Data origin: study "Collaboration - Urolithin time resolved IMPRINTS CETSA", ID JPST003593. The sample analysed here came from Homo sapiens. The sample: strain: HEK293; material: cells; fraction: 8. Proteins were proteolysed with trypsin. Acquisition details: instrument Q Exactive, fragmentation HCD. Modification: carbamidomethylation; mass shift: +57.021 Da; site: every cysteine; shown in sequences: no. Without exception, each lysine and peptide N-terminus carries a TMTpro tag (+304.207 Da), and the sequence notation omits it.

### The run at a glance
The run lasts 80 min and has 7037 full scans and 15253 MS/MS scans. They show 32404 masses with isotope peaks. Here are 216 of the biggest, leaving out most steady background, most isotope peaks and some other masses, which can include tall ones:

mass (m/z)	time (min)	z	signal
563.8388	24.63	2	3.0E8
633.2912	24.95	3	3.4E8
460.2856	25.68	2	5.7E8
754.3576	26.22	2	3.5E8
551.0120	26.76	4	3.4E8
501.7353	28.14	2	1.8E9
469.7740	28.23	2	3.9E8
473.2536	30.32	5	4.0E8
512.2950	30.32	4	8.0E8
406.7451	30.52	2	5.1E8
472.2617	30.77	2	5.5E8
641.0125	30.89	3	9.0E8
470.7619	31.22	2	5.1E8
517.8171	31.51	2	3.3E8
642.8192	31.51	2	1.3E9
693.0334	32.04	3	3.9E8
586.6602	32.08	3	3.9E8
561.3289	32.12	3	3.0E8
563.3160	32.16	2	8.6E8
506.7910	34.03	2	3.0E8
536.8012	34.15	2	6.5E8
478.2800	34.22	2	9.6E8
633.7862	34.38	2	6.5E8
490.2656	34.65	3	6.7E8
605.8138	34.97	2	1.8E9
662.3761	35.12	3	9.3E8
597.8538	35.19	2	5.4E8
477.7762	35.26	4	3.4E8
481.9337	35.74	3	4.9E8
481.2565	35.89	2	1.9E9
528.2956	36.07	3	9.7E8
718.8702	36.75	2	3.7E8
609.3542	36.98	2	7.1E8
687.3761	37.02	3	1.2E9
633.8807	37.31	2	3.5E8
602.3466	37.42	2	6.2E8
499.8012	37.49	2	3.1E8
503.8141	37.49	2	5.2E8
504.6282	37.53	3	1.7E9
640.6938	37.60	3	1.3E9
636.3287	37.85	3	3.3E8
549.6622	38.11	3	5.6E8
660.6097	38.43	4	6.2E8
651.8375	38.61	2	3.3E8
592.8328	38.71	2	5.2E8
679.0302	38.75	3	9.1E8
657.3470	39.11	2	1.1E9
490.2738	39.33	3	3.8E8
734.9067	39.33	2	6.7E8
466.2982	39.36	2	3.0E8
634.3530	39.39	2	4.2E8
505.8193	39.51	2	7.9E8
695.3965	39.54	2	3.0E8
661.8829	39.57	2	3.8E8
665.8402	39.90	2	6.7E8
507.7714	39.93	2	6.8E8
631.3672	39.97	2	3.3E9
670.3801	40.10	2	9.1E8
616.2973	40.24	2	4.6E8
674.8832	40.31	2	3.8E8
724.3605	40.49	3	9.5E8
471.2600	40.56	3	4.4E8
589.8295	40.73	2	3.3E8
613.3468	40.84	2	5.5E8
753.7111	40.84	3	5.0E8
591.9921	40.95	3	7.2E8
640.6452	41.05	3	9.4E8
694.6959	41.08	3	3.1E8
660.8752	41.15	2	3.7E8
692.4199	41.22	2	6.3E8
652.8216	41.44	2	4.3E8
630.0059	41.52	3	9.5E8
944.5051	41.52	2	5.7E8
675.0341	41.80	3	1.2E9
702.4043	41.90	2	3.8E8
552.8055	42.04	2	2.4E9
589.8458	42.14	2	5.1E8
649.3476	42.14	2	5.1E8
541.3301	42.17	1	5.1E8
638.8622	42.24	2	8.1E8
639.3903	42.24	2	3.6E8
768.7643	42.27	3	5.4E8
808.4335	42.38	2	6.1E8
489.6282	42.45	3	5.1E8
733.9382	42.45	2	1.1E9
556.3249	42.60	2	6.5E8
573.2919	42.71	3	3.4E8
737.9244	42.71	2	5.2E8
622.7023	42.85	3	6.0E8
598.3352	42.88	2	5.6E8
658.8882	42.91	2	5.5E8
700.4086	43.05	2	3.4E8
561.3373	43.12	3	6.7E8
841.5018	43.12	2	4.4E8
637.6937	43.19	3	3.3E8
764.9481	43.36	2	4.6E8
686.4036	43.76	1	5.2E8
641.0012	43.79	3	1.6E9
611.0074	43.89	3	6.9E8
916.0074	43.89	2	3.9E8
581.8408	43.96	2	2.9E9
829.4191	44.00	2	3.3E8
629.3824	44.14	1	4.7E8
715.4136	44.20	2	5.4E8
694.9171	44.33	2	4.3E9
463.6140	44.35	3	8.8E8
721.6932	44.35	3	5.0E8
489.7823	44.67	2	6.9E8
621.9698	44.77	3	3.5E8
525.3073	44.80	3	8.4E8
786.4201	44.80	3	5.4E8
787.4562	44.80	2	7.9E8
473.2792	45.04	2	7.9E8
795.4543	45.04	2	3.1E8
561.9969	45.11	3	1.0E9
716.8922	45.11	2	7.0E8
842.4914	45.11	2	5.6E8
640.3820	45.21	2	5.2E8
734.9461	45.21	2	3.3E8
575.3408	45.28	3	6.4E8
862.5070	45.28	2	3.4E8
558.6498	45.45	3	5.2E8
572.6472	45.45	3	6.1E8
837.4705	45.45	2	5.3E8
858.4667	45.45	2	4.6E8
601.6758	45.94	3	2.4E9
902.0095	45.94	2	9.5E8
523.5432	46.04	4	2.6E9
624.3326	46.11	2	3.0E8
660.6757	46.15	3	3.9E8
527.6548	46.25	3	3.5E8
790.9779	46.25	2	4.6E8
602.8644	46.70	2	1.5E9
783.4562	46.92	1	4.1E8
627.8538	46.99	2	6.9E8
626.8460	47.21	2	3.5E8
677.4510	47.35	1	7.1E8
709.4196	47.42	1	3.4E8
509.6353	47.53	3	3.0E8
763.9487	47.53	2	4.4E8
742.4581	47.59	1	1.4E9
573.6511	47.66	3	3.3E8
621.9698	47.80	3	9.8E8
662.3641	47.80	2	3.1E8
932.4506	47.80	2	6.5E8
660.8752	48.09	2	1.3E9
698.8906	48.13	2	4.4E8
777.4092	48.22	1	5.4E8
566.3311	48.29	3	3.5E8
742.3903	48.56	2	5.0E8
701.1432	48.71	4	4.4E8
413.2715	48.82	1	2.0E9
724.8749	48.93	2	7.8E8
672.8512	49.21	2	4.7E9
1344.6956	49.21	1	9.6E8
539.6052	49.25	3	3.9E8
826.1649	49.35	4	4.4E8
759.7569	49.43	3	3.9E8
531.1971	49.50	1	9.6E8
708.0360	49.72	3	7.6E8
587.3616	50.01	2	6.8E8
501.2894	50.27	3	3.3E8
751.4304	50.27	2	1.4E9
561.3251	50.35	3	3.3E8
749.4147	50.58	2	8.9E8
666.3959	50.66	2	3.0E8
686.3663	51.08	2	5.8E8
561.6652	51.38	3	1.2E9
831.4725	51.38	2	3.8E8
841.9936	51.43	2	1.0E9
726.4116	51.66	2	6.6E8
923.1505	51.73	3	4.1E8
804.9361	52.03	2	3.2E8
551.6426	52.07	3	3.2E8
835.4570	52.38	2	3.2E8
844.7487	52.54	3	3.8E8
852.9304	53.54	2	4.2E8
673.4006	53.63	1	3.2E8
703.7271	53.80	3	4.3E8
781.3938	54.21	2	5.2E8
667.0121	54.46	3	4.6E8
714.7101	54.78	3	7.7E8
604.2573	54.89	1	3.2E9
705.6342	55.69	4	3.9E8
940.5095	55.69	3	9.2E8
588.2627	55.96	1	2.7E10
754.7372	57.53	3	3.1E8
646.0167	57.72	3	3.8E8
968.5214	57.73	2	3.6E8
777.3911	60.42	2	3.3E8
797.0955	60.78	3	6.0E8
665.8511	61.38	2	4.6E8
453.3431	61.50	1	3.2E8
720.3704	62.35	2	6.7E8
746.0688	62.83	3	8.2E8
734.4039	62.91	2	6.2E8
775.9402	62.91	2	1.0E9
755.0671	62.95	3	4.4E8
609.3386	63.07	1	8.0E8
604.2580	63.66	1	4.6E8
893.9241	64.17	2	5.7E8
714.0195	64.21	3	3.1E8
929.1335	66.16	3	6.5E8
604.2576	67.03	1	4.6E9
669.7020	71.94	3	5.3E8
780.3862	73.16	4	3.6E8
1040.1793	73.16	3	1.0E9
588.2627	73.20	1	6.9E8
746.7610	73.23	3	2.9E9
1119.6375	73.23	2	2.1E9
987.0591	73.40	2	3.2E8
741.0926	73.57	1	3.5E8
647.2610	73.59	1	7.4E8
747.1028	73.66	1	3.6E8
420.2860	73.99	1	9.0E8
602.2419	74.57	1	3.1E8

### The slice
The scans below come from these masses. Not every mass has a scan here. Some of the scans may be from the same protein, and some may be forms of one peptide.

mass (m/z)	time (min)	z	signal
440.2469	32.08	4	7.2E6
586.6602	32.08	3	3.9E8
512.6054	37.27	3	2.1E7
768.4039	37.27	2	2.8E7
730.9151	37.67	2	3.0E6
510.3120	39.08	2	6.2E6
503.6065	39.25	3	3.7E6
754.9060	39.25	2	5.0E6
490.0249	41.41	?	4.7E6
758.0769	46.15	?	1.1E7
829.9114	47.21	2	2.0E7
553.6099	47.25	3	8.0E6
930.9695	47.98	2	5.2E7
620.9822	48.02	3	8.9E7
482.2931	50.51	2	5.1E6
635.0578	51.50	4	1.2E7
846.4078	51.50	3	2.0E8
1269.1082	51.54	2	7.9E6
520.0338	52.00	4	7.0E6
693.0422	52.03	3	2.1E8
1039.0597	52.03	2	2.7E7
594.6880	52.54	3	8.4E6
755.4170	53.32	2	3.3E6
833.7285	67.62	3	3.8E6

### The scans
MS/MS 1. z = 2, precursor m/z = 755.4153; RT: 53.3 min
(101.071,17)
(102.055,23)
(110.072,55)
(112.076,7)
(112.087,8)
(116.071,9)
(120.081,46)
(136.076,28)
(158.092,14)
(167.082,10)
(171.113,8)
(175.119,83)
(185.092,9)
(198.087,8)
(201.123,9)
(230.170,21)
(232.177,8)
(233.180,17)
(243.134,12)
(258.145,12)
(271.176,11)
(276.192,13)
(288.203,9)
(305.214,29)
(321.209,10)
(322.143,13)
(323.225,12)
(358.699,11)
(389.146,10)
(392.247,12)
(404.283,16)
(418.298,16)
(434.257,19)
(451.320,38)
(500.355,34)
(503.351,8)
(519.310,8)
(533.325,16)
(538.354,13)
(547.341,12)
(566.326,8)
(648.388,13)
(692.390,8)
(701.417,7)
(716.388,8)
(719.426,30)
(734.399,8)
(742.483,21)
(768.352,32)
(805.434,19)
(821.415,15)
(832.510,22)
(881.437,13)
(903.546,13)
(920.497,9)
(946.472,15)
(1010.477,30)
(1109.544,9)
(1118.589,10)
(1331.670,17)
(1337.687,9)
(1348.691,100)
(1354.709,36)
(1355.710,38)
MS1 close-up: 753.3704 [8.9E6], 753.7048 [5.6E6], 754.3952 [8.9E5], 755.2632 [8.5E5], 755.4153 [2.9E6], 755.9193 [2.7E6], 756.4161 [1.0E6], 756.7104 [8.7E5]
Explained peaks:
102.055: immonium E
112.087: immonium R-17
158.092: y1-17
175.119: y1
271.176: y2-17
288.203: y2
305.214: whole tag
392.247: b1
500.355: y4
742.483: y6
768.352: b4
881.437: b5
1010.477: b6
1109.544: b7
1118.589: y9
Candidate peptides:
1) SSCELEVLLR [0.99]
From: TRIO and F-actin-binding protein (TRIOBP, Q9H2D6)

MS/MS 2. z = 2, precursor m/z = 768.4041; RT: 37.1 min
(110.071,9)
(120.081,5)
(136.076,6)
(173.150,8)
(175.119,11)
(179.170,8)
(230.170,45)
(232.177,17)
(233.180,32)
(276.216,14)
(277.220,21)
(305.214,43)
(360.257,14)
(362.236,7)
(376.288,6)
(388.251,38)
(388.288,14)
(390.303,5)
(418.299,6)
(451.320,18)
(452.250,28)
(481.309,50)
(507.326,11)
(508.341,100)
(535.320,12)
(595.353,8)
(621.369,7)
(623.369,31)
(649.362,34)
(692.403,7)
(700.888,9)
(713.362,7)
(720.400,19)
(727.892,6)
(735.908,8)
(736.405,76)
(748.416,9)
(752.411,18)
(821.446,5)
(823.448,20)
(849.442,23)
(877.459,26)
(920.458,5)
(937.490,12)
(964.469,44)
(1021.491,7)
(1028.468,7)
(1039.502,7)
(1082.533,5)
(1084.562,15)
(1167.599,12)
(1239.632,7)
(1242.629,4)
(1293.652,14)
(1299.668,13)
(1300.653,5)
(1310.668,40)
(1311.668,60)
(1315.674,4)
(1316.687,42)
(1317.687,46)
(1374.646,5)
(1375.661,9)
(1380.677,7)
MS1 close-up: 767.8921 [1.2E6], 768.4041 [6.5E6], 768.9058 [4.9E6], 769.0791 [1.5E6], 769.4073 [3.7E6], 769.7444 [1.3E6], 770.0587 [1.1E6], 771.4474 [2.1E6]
Explained peaks:
120.081: immonium F
305.214: whole tag
451.320: y1
452.250: b1
508.341: y2
535.320: b2-64
623.369: y3
649.362: b3-64
713.362: b3
720.400: b4-64
736.405: precursor-64^2
752.411: y4
823.448: y5
849.442: b5-64
920.458: y6-17
937.490: y6
964.469: b6-64
1021.491: b7-64
1028.468: b6
1084.562: y7
Candidate peptides:
1) M[+15.9949]FNAEN[+0.9840]GK [0.99]
From: Transaldolase (TALDO1, P37837)

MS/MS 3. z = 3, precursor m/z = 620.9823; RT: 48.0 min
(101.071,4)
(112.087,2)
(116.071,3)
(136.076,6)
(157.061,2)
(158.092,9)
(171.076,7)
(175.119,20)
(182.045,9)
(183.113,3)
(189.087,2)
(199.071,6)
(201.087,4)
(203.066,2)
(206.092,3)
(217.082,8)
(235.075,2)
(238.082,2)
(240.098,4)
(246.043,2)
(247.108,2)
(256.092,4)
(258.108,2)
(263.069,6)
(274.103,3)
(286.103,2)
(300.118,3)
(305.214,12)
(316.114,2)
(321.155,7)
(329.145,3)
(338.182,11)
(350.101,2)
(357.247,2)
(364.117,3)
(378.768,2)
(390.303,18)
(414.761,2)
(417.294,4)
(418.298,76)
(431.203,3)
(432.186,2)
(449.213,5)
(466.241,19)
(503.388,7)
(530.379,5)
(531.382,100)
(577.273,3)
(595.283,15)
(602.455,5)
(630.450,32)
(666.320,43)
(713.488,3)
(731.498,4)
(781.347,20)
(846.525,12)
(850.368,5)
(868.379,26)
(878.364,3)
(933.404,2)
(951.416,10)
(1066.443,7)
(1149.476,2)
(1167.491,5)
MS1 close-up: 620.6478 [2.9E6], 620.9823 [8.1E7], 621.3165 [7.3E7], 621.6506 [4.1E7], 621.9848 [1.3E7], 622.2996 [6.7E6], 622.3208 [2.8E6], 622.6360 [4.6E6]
Explained peaks:
101.071: immonium Q
112.087: immonium R-17
136.076: immonium Y
158.092: y1-17
175.119: y1
189.087: int TD-28
199.071: int TD-18
201.087: int AE
203.066: int SD
217.082: int TD
235.075: int M[+15.9949]S
240.098: int EQ-18
256.092: int SDA-18
258.108: int EQ
263.069: int DM[+15.9949]
274.103: int SDA
305.214: whole tag
316.114: int DAE
321.155: y2-17
329.145: int AEQ
338.182: y2
350.101: int DM[+15.9949]S
364.117: int TDM[+15.9949]
390.303: a1
418.298: b1
449.213: y3-17
466.241: y3
503.388: a2
531.382: b2
577.273: y4-18
595.283: y4
602.455: a3
630.450: b3
666.320: y5
713.488: b4-18
731.498: b4
781.347: y6
846.525: b5
850.368: y7-18
868.379: y7
951.416: y8-64
1066.443: y9-64
1167.491: y10-64
Candidate peptides:
1) LLVTDM[+15.9949]SDAEQYR [0.99]
From: Histone acetyltransferase type B catalytic subunit (HAT1, O14929)

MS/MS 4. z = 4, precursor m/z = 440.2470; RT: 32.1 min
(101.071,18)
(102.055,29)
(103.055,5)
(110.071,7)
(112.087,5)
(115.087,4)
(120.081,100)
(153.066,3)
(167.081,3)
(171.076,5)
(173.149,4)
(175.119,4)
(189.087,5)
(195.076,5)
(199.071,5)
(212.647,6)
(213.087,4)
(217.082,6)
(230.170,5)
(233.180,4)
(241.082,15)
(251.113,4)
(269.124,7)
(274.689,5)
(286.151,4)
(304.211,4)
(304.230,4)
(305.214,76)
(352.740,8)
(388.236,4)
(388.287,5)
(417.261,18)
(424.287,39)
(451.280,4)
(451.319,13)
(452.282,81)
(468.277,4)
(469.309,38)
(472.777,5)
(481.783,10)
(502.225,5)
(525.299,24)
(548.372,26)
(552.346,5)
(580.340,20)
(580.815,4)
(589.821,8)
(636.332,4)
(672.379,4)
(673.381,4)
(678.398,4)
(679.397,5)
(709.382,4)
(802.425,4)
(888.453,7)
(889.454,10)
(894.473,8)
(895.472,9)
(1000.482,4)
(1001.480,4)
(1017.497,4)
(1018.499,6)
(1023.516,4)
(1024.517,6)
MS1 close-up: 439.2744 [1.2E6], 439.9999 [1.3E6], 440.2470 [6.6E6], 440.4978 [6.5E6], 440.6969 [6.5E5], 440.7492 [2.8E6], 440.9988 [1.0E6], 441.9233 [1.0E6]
Explained peaks:
101.071: immonium Q
102.055: immonium E
112.087: immonium R-17
120.081: immonium F
189.087: int ES-28
199.071: int ES-18
217.082: int ES
274.689: y2^2
286.151: int ER
305.214: whole tag
352.740: y3^2
417.261: y4^2
424.287: a1
451.319: y1
452.282: b1
472.777: y5-18^2
481.783: y5^2
502.225: int SEER
525.299: y6^2
548.372: y2
552.346: a2
580.340: b2
580.815: y7-18^2
589.821: y7^2
709.382: b3
Candidate peptides:
1) FQESEERPK [0.99]
From: Heat shock 70 kDa protein 4 (HSPA4, P34932)

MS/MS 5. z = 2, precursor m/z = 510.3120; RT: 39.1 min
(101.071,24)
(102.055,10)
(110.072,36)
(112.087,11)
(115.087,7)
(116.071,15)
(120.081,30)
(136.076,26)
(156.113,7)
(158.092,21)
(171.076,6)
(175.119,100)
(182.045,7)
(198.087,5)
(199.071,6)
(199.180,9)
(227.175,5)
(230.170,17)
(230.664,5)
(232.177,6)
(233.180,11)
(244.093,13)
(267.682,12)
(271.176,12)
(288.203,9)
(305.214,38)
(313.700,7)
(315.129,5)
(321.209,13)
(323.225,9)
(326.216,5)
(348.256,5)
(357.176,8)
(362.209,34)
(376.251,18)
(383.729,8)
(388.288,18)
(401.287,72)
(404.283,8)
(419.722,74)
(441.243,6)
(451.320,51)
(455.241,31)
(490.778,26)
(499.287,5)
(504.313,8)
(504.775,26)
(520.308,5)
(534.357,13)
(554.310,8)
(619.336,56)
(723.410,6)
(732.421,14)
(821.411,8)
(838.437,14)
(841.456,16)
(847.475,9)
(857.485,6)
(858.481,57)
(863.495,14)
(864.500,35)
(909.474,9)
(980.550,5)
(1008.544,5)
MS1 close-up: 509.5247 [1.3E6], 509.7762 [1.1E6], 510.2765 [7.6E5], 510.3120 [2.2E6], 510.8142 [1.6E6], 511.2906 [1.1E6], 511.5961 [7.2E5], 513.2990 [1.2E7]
Explained peaks:
102.055: immonium E
112.087: immonium R-17
158.092: y1-17
175.119: y1
271.176: y2-17
288.203: y2
305.214: whole tag
401.287: y3
520.308: a3
619.336: b4
732.421: b5
Candidate peptides:
1) GGEALLR [0.70]
2) none of these [0.30]
From: Fatty acid desaturase 6 (FADS6, Q8N9I5), if the peptide is right
Likely also present: RFDDAVVQSDM[+15.9949]K, 4+, precursor 509.52. Ions: y1 451.320, b3 723.410, b4 838.437, b5 909.474, b6 1008.544

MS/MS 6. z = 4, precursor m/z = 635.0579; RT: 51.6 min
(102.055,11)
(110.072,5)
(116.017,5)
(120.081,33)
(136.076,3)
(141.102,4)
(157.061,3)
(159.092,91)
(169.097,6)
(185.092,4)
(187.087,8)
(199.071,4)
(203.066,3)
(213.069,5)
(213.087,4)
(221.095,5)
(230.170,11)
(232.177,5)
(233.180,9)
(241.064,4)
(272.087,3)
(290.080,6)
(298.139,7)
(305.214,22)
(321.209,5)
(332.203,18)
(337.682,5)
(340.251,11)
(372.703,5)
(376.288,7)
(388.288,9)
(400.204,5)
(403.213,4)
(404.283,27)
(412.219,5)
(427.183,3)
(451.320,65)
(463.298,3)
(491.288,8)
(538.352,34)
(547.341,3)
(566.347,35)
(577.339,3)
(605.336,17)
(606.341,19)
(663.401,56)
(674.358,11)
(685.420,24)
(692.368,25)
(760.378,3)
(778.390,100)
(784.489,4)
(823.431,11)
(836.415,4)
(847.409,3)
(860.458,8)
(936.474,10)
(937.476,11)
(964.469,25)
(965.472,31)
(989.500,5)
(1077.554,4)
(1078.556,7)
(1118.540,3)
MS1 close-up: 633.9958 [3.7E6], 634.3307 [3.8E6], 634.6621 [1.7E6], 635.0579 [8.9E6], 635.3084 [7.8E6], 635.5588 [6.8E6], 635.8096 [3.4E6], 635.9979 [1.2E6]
Explained peaks:
102.055: immonium E
120.081: immonium F
159.092: immonium W
298.139: int PAE
305.214: whole tag
427.183: int PAEE
451.320: y1
463.298: a1
491.288: b1
538.352: y2
577.339: a2
605.336: b2
674.358: b3-18
685.420: y3
692.368: b3
784.489: y4
860.458: b5
989.500: b6
1118.540: b7
Candidate peptides:
1) WNSPAEEGSSDCEVFSK [0.99]
From: Heat shock 70 kDa protein 4 (HSPA4, P34932)

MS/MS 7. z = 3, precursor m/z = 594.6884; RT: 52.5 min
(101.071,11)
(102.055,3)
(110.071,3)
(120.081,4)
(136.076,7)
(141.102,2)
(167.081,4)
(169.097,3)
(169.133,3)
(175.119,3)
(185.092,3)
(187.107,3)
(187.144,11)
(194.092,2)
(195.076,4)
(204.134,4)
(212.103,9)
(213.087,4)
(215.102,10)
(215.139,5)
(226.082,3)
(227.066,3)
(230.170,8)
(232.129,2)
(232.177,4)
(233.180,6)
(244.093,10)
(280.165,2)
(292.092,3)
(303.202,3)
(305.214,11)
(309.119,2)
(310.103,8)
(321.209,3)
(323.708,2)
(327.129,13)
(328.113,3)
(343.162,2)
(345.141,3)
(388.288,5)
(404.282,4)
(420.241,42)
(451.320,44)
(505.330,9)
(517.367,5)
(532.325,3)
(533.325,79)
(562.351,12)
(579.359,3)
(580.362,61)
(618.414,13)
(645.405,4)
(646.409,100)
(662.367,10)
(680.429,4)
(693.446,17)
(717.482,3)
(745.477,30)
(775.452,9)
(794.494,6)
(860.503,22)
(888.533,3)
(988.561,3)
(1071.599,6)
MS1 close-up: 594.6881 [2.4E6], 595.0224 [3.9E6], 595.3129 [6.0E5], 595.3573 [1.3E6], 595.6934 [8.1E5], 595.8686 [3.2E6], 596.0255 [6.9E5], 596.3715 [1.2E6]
Explained peaks:
101.071: immonium Q
102.055: immonium E
187.107: int VD-28
187.144: int TI-28
215.102: int VD
215.139: int TI
244.093: int DQ
305.214: whole tag
327.129: int DQT-18
343.162: int VDQ
345.141: int DQT
420.241: b1
451.320: y1
505.330: a2
533.325: b2
562.351: y2-18
580.362: y2
618.414: a3
646.409: b3
693.446: y3
717.482: a4
745.477: b4
794.494: y4
860.503: b5
988.561: b6
1071.599: b7-18
Candidate peptides:
1) DLIVDQTIEK [0.85]
2) DLLVDQTIEK [0.10]
From: Protein numb homolog (NUMB, P49757) (or a close relative)

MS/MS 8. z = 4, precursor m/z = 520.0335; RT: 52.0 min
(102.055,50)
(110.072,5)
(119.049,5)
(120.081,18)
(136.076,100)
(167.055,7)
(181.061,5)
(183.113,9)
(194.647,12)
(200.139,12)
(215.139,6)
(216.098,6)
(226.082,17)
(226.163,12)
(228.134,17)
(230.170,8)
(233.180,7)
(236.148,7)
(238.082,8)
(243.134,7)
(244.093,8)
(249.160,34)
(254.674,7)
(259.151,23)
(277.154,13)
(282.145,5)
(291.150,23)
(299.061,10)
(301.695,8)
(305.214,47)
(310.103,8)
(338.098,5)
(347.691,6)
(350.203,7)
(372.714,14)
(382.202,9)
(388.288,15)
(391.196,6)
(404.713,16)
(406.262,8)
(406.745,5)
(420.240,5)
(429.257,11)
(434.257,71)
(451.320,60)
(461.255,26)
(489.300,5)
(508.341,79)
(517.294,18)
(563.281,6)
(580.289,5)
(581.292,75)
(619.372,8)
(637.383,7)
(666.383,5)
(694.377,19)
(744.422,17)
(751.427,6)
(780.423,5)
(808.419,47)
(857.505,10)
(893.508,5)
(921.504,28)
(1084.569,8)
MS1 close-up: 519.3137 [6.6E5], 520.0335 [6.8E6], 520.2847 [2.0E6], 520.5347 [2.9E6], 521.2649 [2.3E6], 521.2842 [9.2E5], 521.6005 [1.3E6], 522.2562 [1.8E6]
Explained peaks:
102.055: immonium E
136.076: immonium Y
200.139: int LN-28
215.139: int IE-28
216.098: int EN-28
226.082: int EN-18
226.163: y1^2
228.134: int LN
243.134: int IE
244.093: int EN
249.160: int LY-28
254.674: y2^2
277.154: int LY
305.214: whole tag
391.196: int NLY
406.262: a1
434.257: b1
451.320: y1
508.341: y2
517.294: b2-64
563.281: b2-18
581.292: b2
619.372: y3-18
637.383: y3
666.383: a3
694.377: b3
744.422: b4-64
751.427: y4
780.423: a4
808.419: b4
857.505: b5-64
893.508: a5
921.504: b5
1084.569: b6
Candidate peptides:
1) EM[+15.9949]LNLYIENEGK [0.99]
From: Heat shock 70 kDa protein 4 (HSPA4, P34932)

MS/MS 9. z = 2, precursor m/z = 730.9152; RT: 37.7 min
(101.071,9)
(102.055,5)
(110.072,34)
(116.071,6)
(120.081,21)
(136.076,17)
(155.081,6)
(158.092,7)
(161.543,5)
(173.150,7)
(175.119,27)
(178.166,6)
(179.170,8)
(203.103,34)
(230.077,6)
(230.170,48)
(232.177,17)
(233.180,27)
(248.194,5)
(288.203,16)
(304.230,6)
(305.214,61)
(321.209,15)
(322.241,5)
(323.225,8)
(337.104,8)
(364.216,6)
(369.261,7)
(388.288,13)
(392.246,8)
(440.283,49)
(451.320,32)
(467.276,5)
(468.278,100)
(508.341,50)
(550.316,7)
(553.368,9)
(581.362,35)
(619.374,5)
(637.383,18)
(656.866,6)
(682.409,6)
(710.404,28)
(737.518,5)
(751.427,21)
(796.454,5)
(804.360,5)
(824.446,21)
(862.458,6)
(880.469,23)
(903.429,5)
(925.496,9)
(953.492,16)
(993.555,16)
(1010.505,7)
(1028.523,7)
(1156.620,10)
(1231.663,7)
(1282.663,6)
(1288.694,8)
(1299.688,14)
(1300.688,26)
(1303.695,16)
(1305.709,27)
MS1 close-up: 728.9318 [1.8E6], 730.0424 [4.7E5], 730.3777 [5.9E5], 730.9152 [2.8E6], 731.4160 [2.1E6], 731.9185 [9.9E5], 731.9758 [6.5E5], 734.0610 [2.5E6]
Compared with scan 8, this peptide measures about 616.29 Da lighter. Shared peaks include scan 8's y1, y2, y3 and y4. Shifted by that mass: that scan's b6 to 468.278 (b1 here).
Explained peaks:
102.055: immonium E
136.076: immonium Y
305.214: whole tag
440.283: a1
451.320: y1
468.278: b1
508.341: y2
553.368: a2
581.362: b2
619.374: y3-18
637.383: y3
682.409: a3
710.404: b3
751.427: y4
796.454: a4
824.446: b4
862.458: y5-18
880.469: y5
925.496: a5
953.492: b5
993.555: y6
1010.505: b6
Candidate peptides:
1) YIENEGK [0.98]
From: Heat shock 70 kDa protein 4 (HSPA4, P34932) (or a close relative)

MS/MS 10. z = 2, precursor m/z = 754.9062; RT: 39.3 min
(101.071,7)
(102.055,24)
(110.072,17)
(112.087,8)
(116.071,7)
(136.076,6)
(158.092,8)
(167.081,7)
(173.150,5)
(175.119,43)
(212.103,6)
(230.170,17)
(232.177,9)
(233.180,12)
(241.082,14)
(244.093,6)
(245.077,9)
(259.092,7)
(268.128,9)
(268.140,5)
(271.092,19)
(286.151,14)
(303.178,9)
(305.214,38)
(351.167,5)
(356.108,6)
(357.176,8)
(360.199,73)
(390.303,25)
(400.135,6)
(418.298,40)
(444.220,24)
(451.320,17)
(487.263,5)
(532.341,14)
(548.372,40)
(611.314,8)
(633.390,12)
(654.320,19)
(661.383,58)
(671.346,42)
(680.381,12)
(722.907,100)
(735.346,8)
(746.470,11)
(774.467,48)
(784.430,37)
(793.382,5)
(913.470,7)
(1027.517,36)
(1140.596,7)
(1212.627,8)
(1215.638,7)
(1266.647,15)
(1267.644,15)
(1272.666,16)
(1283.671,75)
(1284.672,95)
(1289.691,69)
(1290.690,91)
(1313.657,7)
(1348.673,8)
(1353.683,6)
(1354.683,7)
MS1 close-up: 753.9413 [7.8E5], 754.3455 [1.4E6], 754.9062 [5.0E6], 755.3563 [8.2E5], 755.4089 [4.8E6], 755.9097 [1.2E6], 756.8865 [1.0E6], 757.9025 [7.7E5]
Explained peaks:
101.071: immonium Q
102.055: immonium E
112.087: immonium R-17
158.092: y1-17
175.119: y1
286.151: y2-17
303.178: y2
305.214: whole tag
390.303: a1
418.298: b1
487.263: y4-64
532.341: b2
633.390: a3
661.383: b3
671.346: y6-64
722.907: precursor-64^2
735.346: y6
746.470: a4
774.467: b4
784.430: y7-64
913.470: y8-64
1027.517: y9-64
Candidate peptides:
1) INELPSTM[+15.9949]QR [0.99]
From: Protein numb homolog (NUMB, P49757)

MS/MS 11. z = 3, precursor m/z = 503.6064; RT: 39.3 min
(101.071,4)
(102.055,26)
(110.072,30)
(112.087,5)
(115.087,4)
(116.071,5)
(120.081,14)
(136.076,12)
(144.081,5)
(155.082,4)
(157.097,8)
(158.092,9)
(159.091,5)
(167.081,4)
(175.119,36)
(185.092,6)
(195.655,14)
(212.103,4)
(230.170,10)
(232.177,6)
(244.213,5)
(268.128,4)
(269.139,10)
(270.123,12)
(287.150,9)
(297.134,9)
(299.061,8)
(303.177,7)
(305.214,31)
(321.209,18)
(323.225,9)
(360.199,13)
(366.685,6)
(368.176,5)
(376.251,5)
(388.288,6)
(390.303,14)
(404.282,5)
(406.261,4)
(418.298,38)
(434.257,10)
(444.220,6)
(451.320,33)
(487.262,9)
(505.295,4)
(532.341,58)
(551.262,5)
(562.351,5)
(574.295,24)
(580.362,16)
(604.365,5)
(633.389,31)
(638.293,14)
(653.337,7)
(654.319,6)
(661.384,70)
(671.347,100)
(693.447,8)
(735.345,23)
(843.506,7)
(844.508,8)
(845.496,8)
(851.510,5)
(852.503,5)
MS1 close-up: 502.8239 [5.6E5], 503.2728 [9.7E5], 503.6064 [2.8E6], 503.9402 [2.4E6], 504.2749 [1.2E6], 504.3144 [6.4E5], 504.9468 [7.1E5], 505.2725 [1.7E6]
Same neutral mass as scan 10, in a different charge state and at about the same time. Shared peaks include that scan's b1, b2, b3, y1, y2 and y6.
Explained peaks:
101.071: immonium Q
102.055: immonium E
112.087: immonium R-17
158.092: y1-17
175.119: y1
303.177: y2
305.214: whole tag
368.176: y6^2
390.303: a1
418.298: b1
487.262: y4-64
532.341: b2
551.262: y4
574.295: y5-64
633.389: a3
638.293: y5
661.384: b3
671.347: y6-64
735.345: y6
Candidate peptides:
1) INELPSTM[+15.9949]QR [0.99]
From: Protein numb homolog (NUMB, P49757)

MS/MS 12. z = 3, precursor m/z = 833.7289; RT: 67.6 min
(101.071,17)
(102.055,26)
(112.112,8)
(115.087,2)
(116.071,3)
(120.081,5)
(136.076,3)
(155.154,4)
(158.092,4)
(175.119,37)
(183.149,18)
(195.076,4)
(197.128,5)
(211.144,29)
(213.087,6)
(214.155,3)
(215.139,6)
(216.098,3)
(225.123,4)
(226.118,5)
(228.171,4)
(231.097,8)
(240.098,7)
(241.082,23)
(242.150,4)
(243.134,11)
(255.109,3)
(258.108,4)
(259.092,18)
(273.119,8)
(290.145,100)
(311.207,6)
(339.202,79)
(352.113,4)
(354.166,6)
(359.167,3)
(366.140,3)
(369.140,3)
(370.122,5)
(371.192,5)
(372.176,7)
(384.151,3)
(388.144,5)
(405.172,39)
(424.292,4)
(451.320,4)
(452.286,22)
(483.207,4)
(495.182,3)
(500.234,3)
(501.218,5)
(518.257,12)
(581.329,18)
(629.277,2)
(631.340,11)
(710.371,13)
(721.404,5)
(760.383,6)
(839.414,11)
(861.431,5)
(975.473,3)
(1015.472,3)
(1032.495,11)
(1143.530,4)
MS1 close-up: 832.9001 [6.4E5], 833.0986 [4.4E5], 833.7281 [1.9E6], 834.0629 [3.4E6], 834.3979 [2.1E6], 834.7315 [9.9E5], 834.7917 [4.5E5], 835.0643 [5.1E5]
Explained peaks: nothing assigned
Candidate peptides: no confident match

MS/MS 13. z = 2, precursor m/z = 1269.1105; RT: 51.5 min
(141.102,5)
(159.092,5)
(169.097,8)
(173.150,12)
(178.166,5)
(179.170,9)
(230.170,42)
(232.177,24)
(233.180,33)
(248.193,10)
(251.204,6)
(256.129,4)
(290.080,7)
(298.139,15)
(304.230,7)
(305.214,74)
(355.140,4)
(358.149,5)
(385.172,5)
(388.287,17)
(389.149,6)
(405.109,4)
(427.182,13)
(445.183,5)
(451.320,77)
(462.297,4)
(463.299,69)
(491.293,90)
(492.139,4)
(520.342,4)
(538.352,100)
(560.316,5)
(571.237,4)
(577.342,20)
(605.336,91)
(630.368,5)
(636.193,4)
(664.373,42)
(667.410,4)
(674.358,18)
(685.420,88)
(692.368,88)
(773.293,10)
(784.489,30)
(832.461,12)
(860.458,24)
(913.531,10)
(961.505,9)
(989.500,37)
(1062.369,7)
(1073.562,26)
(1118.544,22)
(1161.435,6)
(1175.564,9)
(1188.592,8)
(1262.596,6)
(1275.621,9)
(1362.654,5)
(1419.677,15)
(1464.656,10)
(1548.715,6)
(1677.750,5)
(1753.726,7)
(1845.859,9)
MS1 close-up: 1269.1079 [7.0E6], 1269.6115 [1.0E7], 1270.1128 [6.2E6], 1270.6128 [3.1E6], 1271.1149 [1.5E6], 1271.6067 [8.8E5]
The same neutral mass as scan 6, in a different charge state and at about the same time. Recurring here: scan 6's b3, b5, b6, b7, y1, y2, y3 and y4.
Explained peaks:
141.102: int PA-28
159.092: immonium W
169.097: int PA
256.129: int SPA
290.080: int CE
298.139: int PAE
305.214: whole tag
385.172: int SPAE
389.149: int CEV
405.109: int DCE
427.182: int PAEE
451.320: y1
463.299: a1
491.293: b1
492.139: int SDCE
520.342: y2-18
538.352: y2
571.237: int PAEEGS
577.342: a2
605.336: b2
664.373: a3
667.410: y3-18
674.358: b3-18
685.420: y3
692.368: b3
784.489: y4
832.461: a5
860.458: b5
913.531: y5
961.505: a6
989.500: b6
1073.562: y6
1118.544: b7
1175.564: b8
1188.592: y7
1262.596: b9
1275.621: y8
1362.654: y9
1419.677: y10
1464.656: b11
1548.715: y11
1677.750: y12
1753.726: b13
1845.859: y14
Candidate peptides:
1) WNSPAEEGSSDCEVFSK [0.99]
From: Heat shock 70 kDa protein 4 (HSPA4, P34932)

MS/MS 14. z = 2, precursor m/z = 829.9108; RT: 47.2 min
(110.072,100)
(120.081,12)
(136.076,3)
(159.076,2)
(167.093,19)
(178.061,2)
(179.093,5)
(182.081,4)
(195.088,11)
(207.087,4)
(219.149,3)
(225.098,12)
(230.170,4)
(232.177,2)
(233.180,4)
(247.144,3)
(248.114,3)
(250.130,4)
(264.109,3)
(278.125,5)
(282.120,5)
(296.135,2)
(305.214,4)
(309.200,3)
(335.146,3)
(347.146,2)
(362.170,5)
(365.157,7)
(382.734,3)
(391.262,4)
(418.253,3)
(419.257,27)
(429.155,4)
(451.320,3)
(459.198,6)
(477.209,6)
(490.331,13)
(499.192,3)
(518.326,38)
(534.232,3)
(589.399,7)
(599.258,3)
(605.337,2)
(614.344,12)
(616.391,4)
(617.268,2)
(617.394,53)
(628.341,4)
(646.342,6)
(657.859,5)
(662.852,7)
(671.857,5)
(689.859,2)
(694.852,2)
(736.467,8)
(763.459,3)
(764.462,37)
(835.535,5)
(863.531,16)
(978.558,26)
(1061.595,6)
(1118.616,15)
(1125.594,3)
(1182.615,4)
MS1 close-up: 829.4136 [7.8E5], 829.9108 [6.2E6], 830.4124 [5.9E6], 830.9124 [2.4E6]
Explained peaks:
110.072: immonium H
120.081: immonium F
136.076: immonium Y
159.076: int SA
167.093: int GH-28
182.081: y1
195.088: int GH
207.087: int HS-18
219.149: int VF-28
225.098: int HS
247.144: int VF
264.109: int GHS-18
278.125: int HSA-18
282.120: int GHS
296.135: int HSA
305.214: whole tag
362.170: int FVD
391.262: a1
419.257: b1
429.155: int M[+15.9949]GHS
459.198: y4-18
477.209: y4
490.331: a2
518.326: b2
534.232: y5
589.399: a3
617.268: y6-64
617.394: b3
694.852: b10-18^2
736.467: a4
764.462: b4
835.535: a5
863.531: b5
978.558: b6
1061.595: b7-64
1118.616: b8-64
1125.594: b7
1182.615: b8
Candidate peptides:
1) NVVFVDM[+15.9949]GHSAY [0.99]
From: Heat shock 70 kDa protein 4 (HSPA4, P34932)

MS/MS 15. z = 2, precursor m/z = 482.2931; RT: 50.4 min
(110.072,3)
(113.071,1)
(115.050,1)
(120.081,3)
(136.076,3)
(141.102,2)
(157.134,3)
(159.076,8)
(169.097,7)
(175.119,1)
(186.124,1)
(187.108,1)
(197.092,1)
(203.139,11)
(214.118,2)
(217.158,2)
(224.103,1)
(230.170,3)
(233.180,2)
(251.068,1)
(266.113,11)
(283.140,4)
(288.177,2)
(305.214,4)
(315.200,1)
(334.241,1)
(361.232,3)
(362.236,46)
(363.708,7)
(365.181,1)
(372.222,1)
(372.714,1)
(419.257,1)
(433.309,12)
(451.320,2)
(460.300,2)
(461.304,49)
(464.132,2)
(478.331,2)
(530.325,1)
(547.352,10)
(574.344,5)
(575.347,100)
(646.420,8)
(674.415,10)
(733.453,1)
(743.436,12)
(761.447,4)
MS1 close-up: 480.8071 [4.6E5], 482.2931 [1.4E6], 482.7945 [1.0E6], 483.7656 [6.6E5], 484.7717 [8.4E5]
Explained peaks:
159.076: int SA
169.097: int VS-18
186.124: int VN-28
187.108: int VS
203.139: y2
214.118: int VN
305.214: whole tag
334.241: a1
362.236: b1
433.309: a2
461.304: b2
547.352: a3
575.347: b3
646.420: a4
674.415: b4
733.453: a5
743.436: b5-18
761.447: b5
Candidate peptides:
1) GVNVSAL [0.85]
2) none of these [0.15]
From: V-type proton ATPase catalytic subunit A (ATP6V1A, P38606)

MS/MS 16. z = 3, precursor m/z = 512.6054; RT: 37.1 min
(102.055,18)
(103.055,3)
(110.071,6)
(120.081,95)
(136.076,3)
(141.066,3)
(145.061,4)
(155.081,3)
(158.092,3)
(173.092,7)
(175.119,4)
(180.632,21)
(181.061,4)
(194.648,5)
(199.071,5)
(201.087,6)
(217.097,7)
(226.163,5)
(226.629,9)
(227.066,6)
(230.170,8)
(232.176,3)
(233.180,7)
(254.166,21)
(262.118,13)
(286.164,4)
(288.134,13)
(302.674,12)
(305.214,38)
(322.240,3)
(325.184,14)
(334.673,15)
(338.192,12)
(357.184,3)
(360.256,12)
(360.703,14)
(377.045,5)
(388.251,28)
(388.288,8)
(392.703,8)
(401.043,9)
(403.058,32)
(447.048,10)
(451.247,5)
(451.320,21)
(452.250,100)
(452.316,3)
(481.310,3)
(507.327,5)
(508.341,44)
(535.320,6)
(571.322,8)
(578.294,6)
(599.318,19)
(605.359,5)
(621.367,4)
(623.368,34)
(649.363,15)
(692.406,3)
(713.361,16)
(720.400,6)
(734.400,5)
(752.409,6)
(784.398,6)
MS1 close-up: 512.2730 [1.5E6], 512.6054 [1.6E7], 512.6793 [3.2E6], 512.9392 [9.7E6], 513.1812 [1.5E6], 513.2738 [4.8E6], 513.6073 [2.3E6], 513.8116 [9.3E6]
Same neutral mass as scan 2, at another charge and at about the same time. Recurring here: scan 2's b1, b3, y1, y2, y3 and y4.
Explained peaks:
102.055: immonium E
120.081: immonium F
173.092: int AE-28
201.087: int AE
226.163: y1^2
262.118: int FN
305.214: whole tag
451.320: y1
452.250: b1
508.341: y2
535.320: b2-64
571.322: a2
599.318: b2
605.359: y3-18
623.368: y3
649.363: b3-64
713.361: b3
720.400: b4-64
734.400: y4-18
752.409: y4
784.398: b4
Candidate peptides:
1) M[+15.9949]FNAEN[+0.9840]GK [0.99]
From: Transaldolase (TALDO1, P37837)

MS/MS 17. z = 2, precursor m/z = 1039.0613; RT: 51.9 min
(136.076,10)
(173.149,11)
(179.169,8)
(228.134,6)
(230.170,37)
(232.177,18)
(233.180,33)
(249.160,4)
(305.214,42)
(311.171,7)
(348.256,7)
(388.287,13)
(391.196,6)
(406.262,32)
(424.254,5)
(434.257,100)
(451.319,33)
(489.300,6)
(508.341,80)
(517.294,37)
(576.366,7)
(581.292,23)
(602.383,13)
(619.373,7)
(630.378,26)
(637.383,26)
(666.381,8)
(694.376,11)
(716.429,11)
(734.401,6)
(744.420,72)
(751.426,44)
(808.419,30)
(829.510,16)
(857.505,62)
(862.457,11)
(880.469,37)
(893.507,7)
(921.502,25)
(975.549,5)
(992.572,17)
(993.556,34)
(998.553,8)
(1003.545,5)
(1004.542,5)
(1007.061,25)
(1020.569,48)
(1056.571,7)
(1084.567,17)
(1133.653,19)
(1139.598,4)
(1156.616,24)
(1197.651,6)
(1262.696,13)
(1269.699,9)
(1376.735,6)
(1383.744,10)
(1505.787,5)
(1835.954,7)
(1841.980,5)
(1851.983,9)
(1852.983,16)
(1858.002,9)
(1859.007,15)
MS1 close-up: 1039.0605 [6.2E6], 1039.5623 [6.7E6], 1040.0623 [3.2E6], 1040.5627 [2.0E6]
The same neutral mass as scan 8, at another charge and at about the same time. Shared peaks include that scan's b3, b4, b5, b6, y1, y2, y3 and y4.
Explained peaks:
136.076: immonium Y
228.134: int LN
305.214: whole tag
391.196: int NLY
406.262: a1
434.257: b1
451.319: y1
508.341: y2
517.294: b2-64
581.292: b2
619.373: y3-18
630.378: b3-64
637.383: y3
666.381: a3
694.376: b3
734.401: y4-17
744.420: b4-64
751.426: y4
808.419: b4
857.505: b5-64
862.457: y5-18
880.469: y5
893.507: a5
921.502: b5
975.549: y6-18
993.556: y6
1007.061: precursor-64^2
1020.569: b6-64
1056.571: a6
1084.567: b6
1133.653: b7-64
1139.598: y7-17
1156.616: y7
1197.651: b7
1262.696: b8-64
1269.699: y8
1376.735: b9-64
1383.744: y9
1505.787: b10-64
Candidate peptides:
1) EM[+15.9949]LNLYIENEGK [0.99]
From: Heat shock 70 kDa protein 4 (HSPA4, P34932)

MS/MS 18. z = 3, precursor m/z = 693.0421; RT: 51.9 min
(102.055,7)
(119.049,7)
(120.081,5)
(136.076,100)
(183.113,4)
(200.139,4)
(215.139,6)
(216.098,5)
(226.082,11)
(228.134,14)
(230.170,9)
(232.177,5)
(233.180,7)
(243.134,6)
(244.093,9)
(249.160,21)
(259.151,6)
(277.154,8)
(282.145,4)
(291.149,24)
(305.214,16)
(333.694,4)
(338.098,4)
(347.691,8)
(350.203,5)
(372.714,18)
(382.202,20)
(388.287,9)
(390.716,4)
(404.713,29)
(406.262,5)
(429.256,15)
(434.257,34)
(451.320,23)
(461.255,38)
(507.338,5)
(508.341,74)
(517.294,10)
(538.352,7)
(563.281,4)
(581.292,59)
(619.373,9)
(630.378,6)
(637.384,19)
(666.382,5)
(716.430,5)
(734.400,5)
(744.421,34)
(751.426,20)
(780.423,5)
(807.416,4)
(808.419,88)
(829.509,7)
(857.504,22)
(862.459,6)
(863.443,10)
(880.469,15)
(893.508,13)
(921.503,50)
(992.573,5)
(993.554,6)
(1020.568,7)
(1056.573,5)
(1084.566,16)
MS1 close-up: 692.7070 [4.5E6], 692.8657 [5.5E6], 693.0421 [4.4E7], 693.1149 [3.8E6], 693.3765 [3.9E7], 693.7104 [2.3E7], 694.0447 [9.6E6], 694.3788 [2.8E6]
Same neutral mass as scan 8, at another charge and at about the same time. Shared peaks include scan 8's b2, b4, b5, b6, y1, y2, y3 and y4.
Explained peaks:
102.055: immonium E
136.076: immonium Y
200.139: int LN-28
215.139: int IE-28
216.098: int EN-28
226.082: int EN-18
228.134: int LN
243.134: int IE
244.093: int EN
249.160: int LY-28
277.154: int LY
305.214: whole tag
406.262: a1
434.257: b1
451.320: y1
508.341: y2
517.294: b2-64
563.281: b2-18
581.292: b2
619.373: y3-18
630.378: b3-64
637.384: y3
666.382: a3
734.400: y4-17
744.421: b4-64
751.426: y4
780.423: a4
808.419: b4
857.504: b5-64
862.459: y5-18
863.443: y5-17
880.469: y5
893.508: a5
921.503: b5
993.554: y6
1020.568: b6-64
1056.573: a6
1084.566: b6
Candidate peptides:
1) EM[+15.9949]LNLYIENEGK [0.99]
From: Heat shock 70 kDa protein 4 (HSPA4, P34932)

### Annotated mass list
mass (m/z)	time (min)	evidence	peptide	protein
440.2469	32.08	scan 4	FQESEERPK	HSPA4
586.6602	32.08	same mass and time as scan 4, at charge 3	FQESEERPK	HSPA4
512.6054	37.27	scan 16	M[+15.9949]FNAEN[+0.9840]GK	TALDO1
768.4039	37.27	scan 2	M[+15.9949]FNAEN[+0.9840]GK	TALDO1
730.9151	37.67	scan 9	YIENEGK	HSPA4 (or a close relative)
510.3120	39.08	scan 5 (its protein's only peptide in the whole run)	GGEALLR (uncertain)	FADS6, if the peptide is right (rests on one peptide)
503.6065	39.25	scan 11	INELPSTM[+15.9949]QR	NUMB
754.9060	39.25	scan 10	INELPSTM[+15.9949]QR	NUMB
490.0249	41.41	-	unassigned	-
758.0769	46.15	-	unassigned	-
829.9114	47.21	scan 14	NVVFVDM[+15.9949]GHSAY	HSPA4
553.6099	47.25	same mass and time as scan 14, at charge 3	NVVFVDM[+15.9949]GHSAY	HSPA4
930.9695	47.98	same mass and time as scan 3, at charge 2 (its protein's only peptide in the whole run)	LLVTDM[+15.9949]SDAEQYR	HAT1 (rests on one peptide)
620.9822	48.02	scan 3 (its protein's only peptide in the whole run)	LLVTDM[+15.9949]SDAEQYR	HAT1 (rests on one peptide)
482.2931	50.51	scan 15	GVNVSAL	ATP6V1A
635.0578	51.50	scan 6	WNSPAEEGSSDCEVFSK	HSPA4
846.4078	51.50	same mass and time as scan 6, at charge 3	WNSPAEEGSSDCEVFSK	HSPA4
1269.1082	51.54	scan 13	WNSPAEEGSSDCEVFSK	HSPA4
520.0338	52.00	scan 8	EM[+15.9949]LNLYIENEGK	HSPA4
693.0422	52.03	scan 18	EM[+15.9949]LNLYIENEGK	HSPA4
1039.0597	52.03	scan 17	EM[+15.9949]LNLYIENEGK	HSPA4
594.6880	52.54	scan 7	DLIVDQTIEK	NUMB (or a close relative)
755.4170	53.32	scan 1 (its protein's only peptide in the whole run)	SSCELEVLLR	TRIOBP (rests on one peptide)
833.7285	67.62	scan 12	unassigned	-

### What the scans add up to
- Scans 4, 6, 8, 9, 13, 14, 17 and 18: 5 peptides of Heat shock 70 kDa protein 4 (HSPA4, P34932). These scans cover residues 197-208, 406-422, 592-603 and 689-697 of its 840 residues. 1 of the peptides could also come from a close relative.
- Scans 7, 10 and 11: 2 peptides of Protein numb homolog (NUMB, P49757). These scans cover residues 104-113 and 298-307 of its 651 residues. 1 of the peptides could also come from a close relative.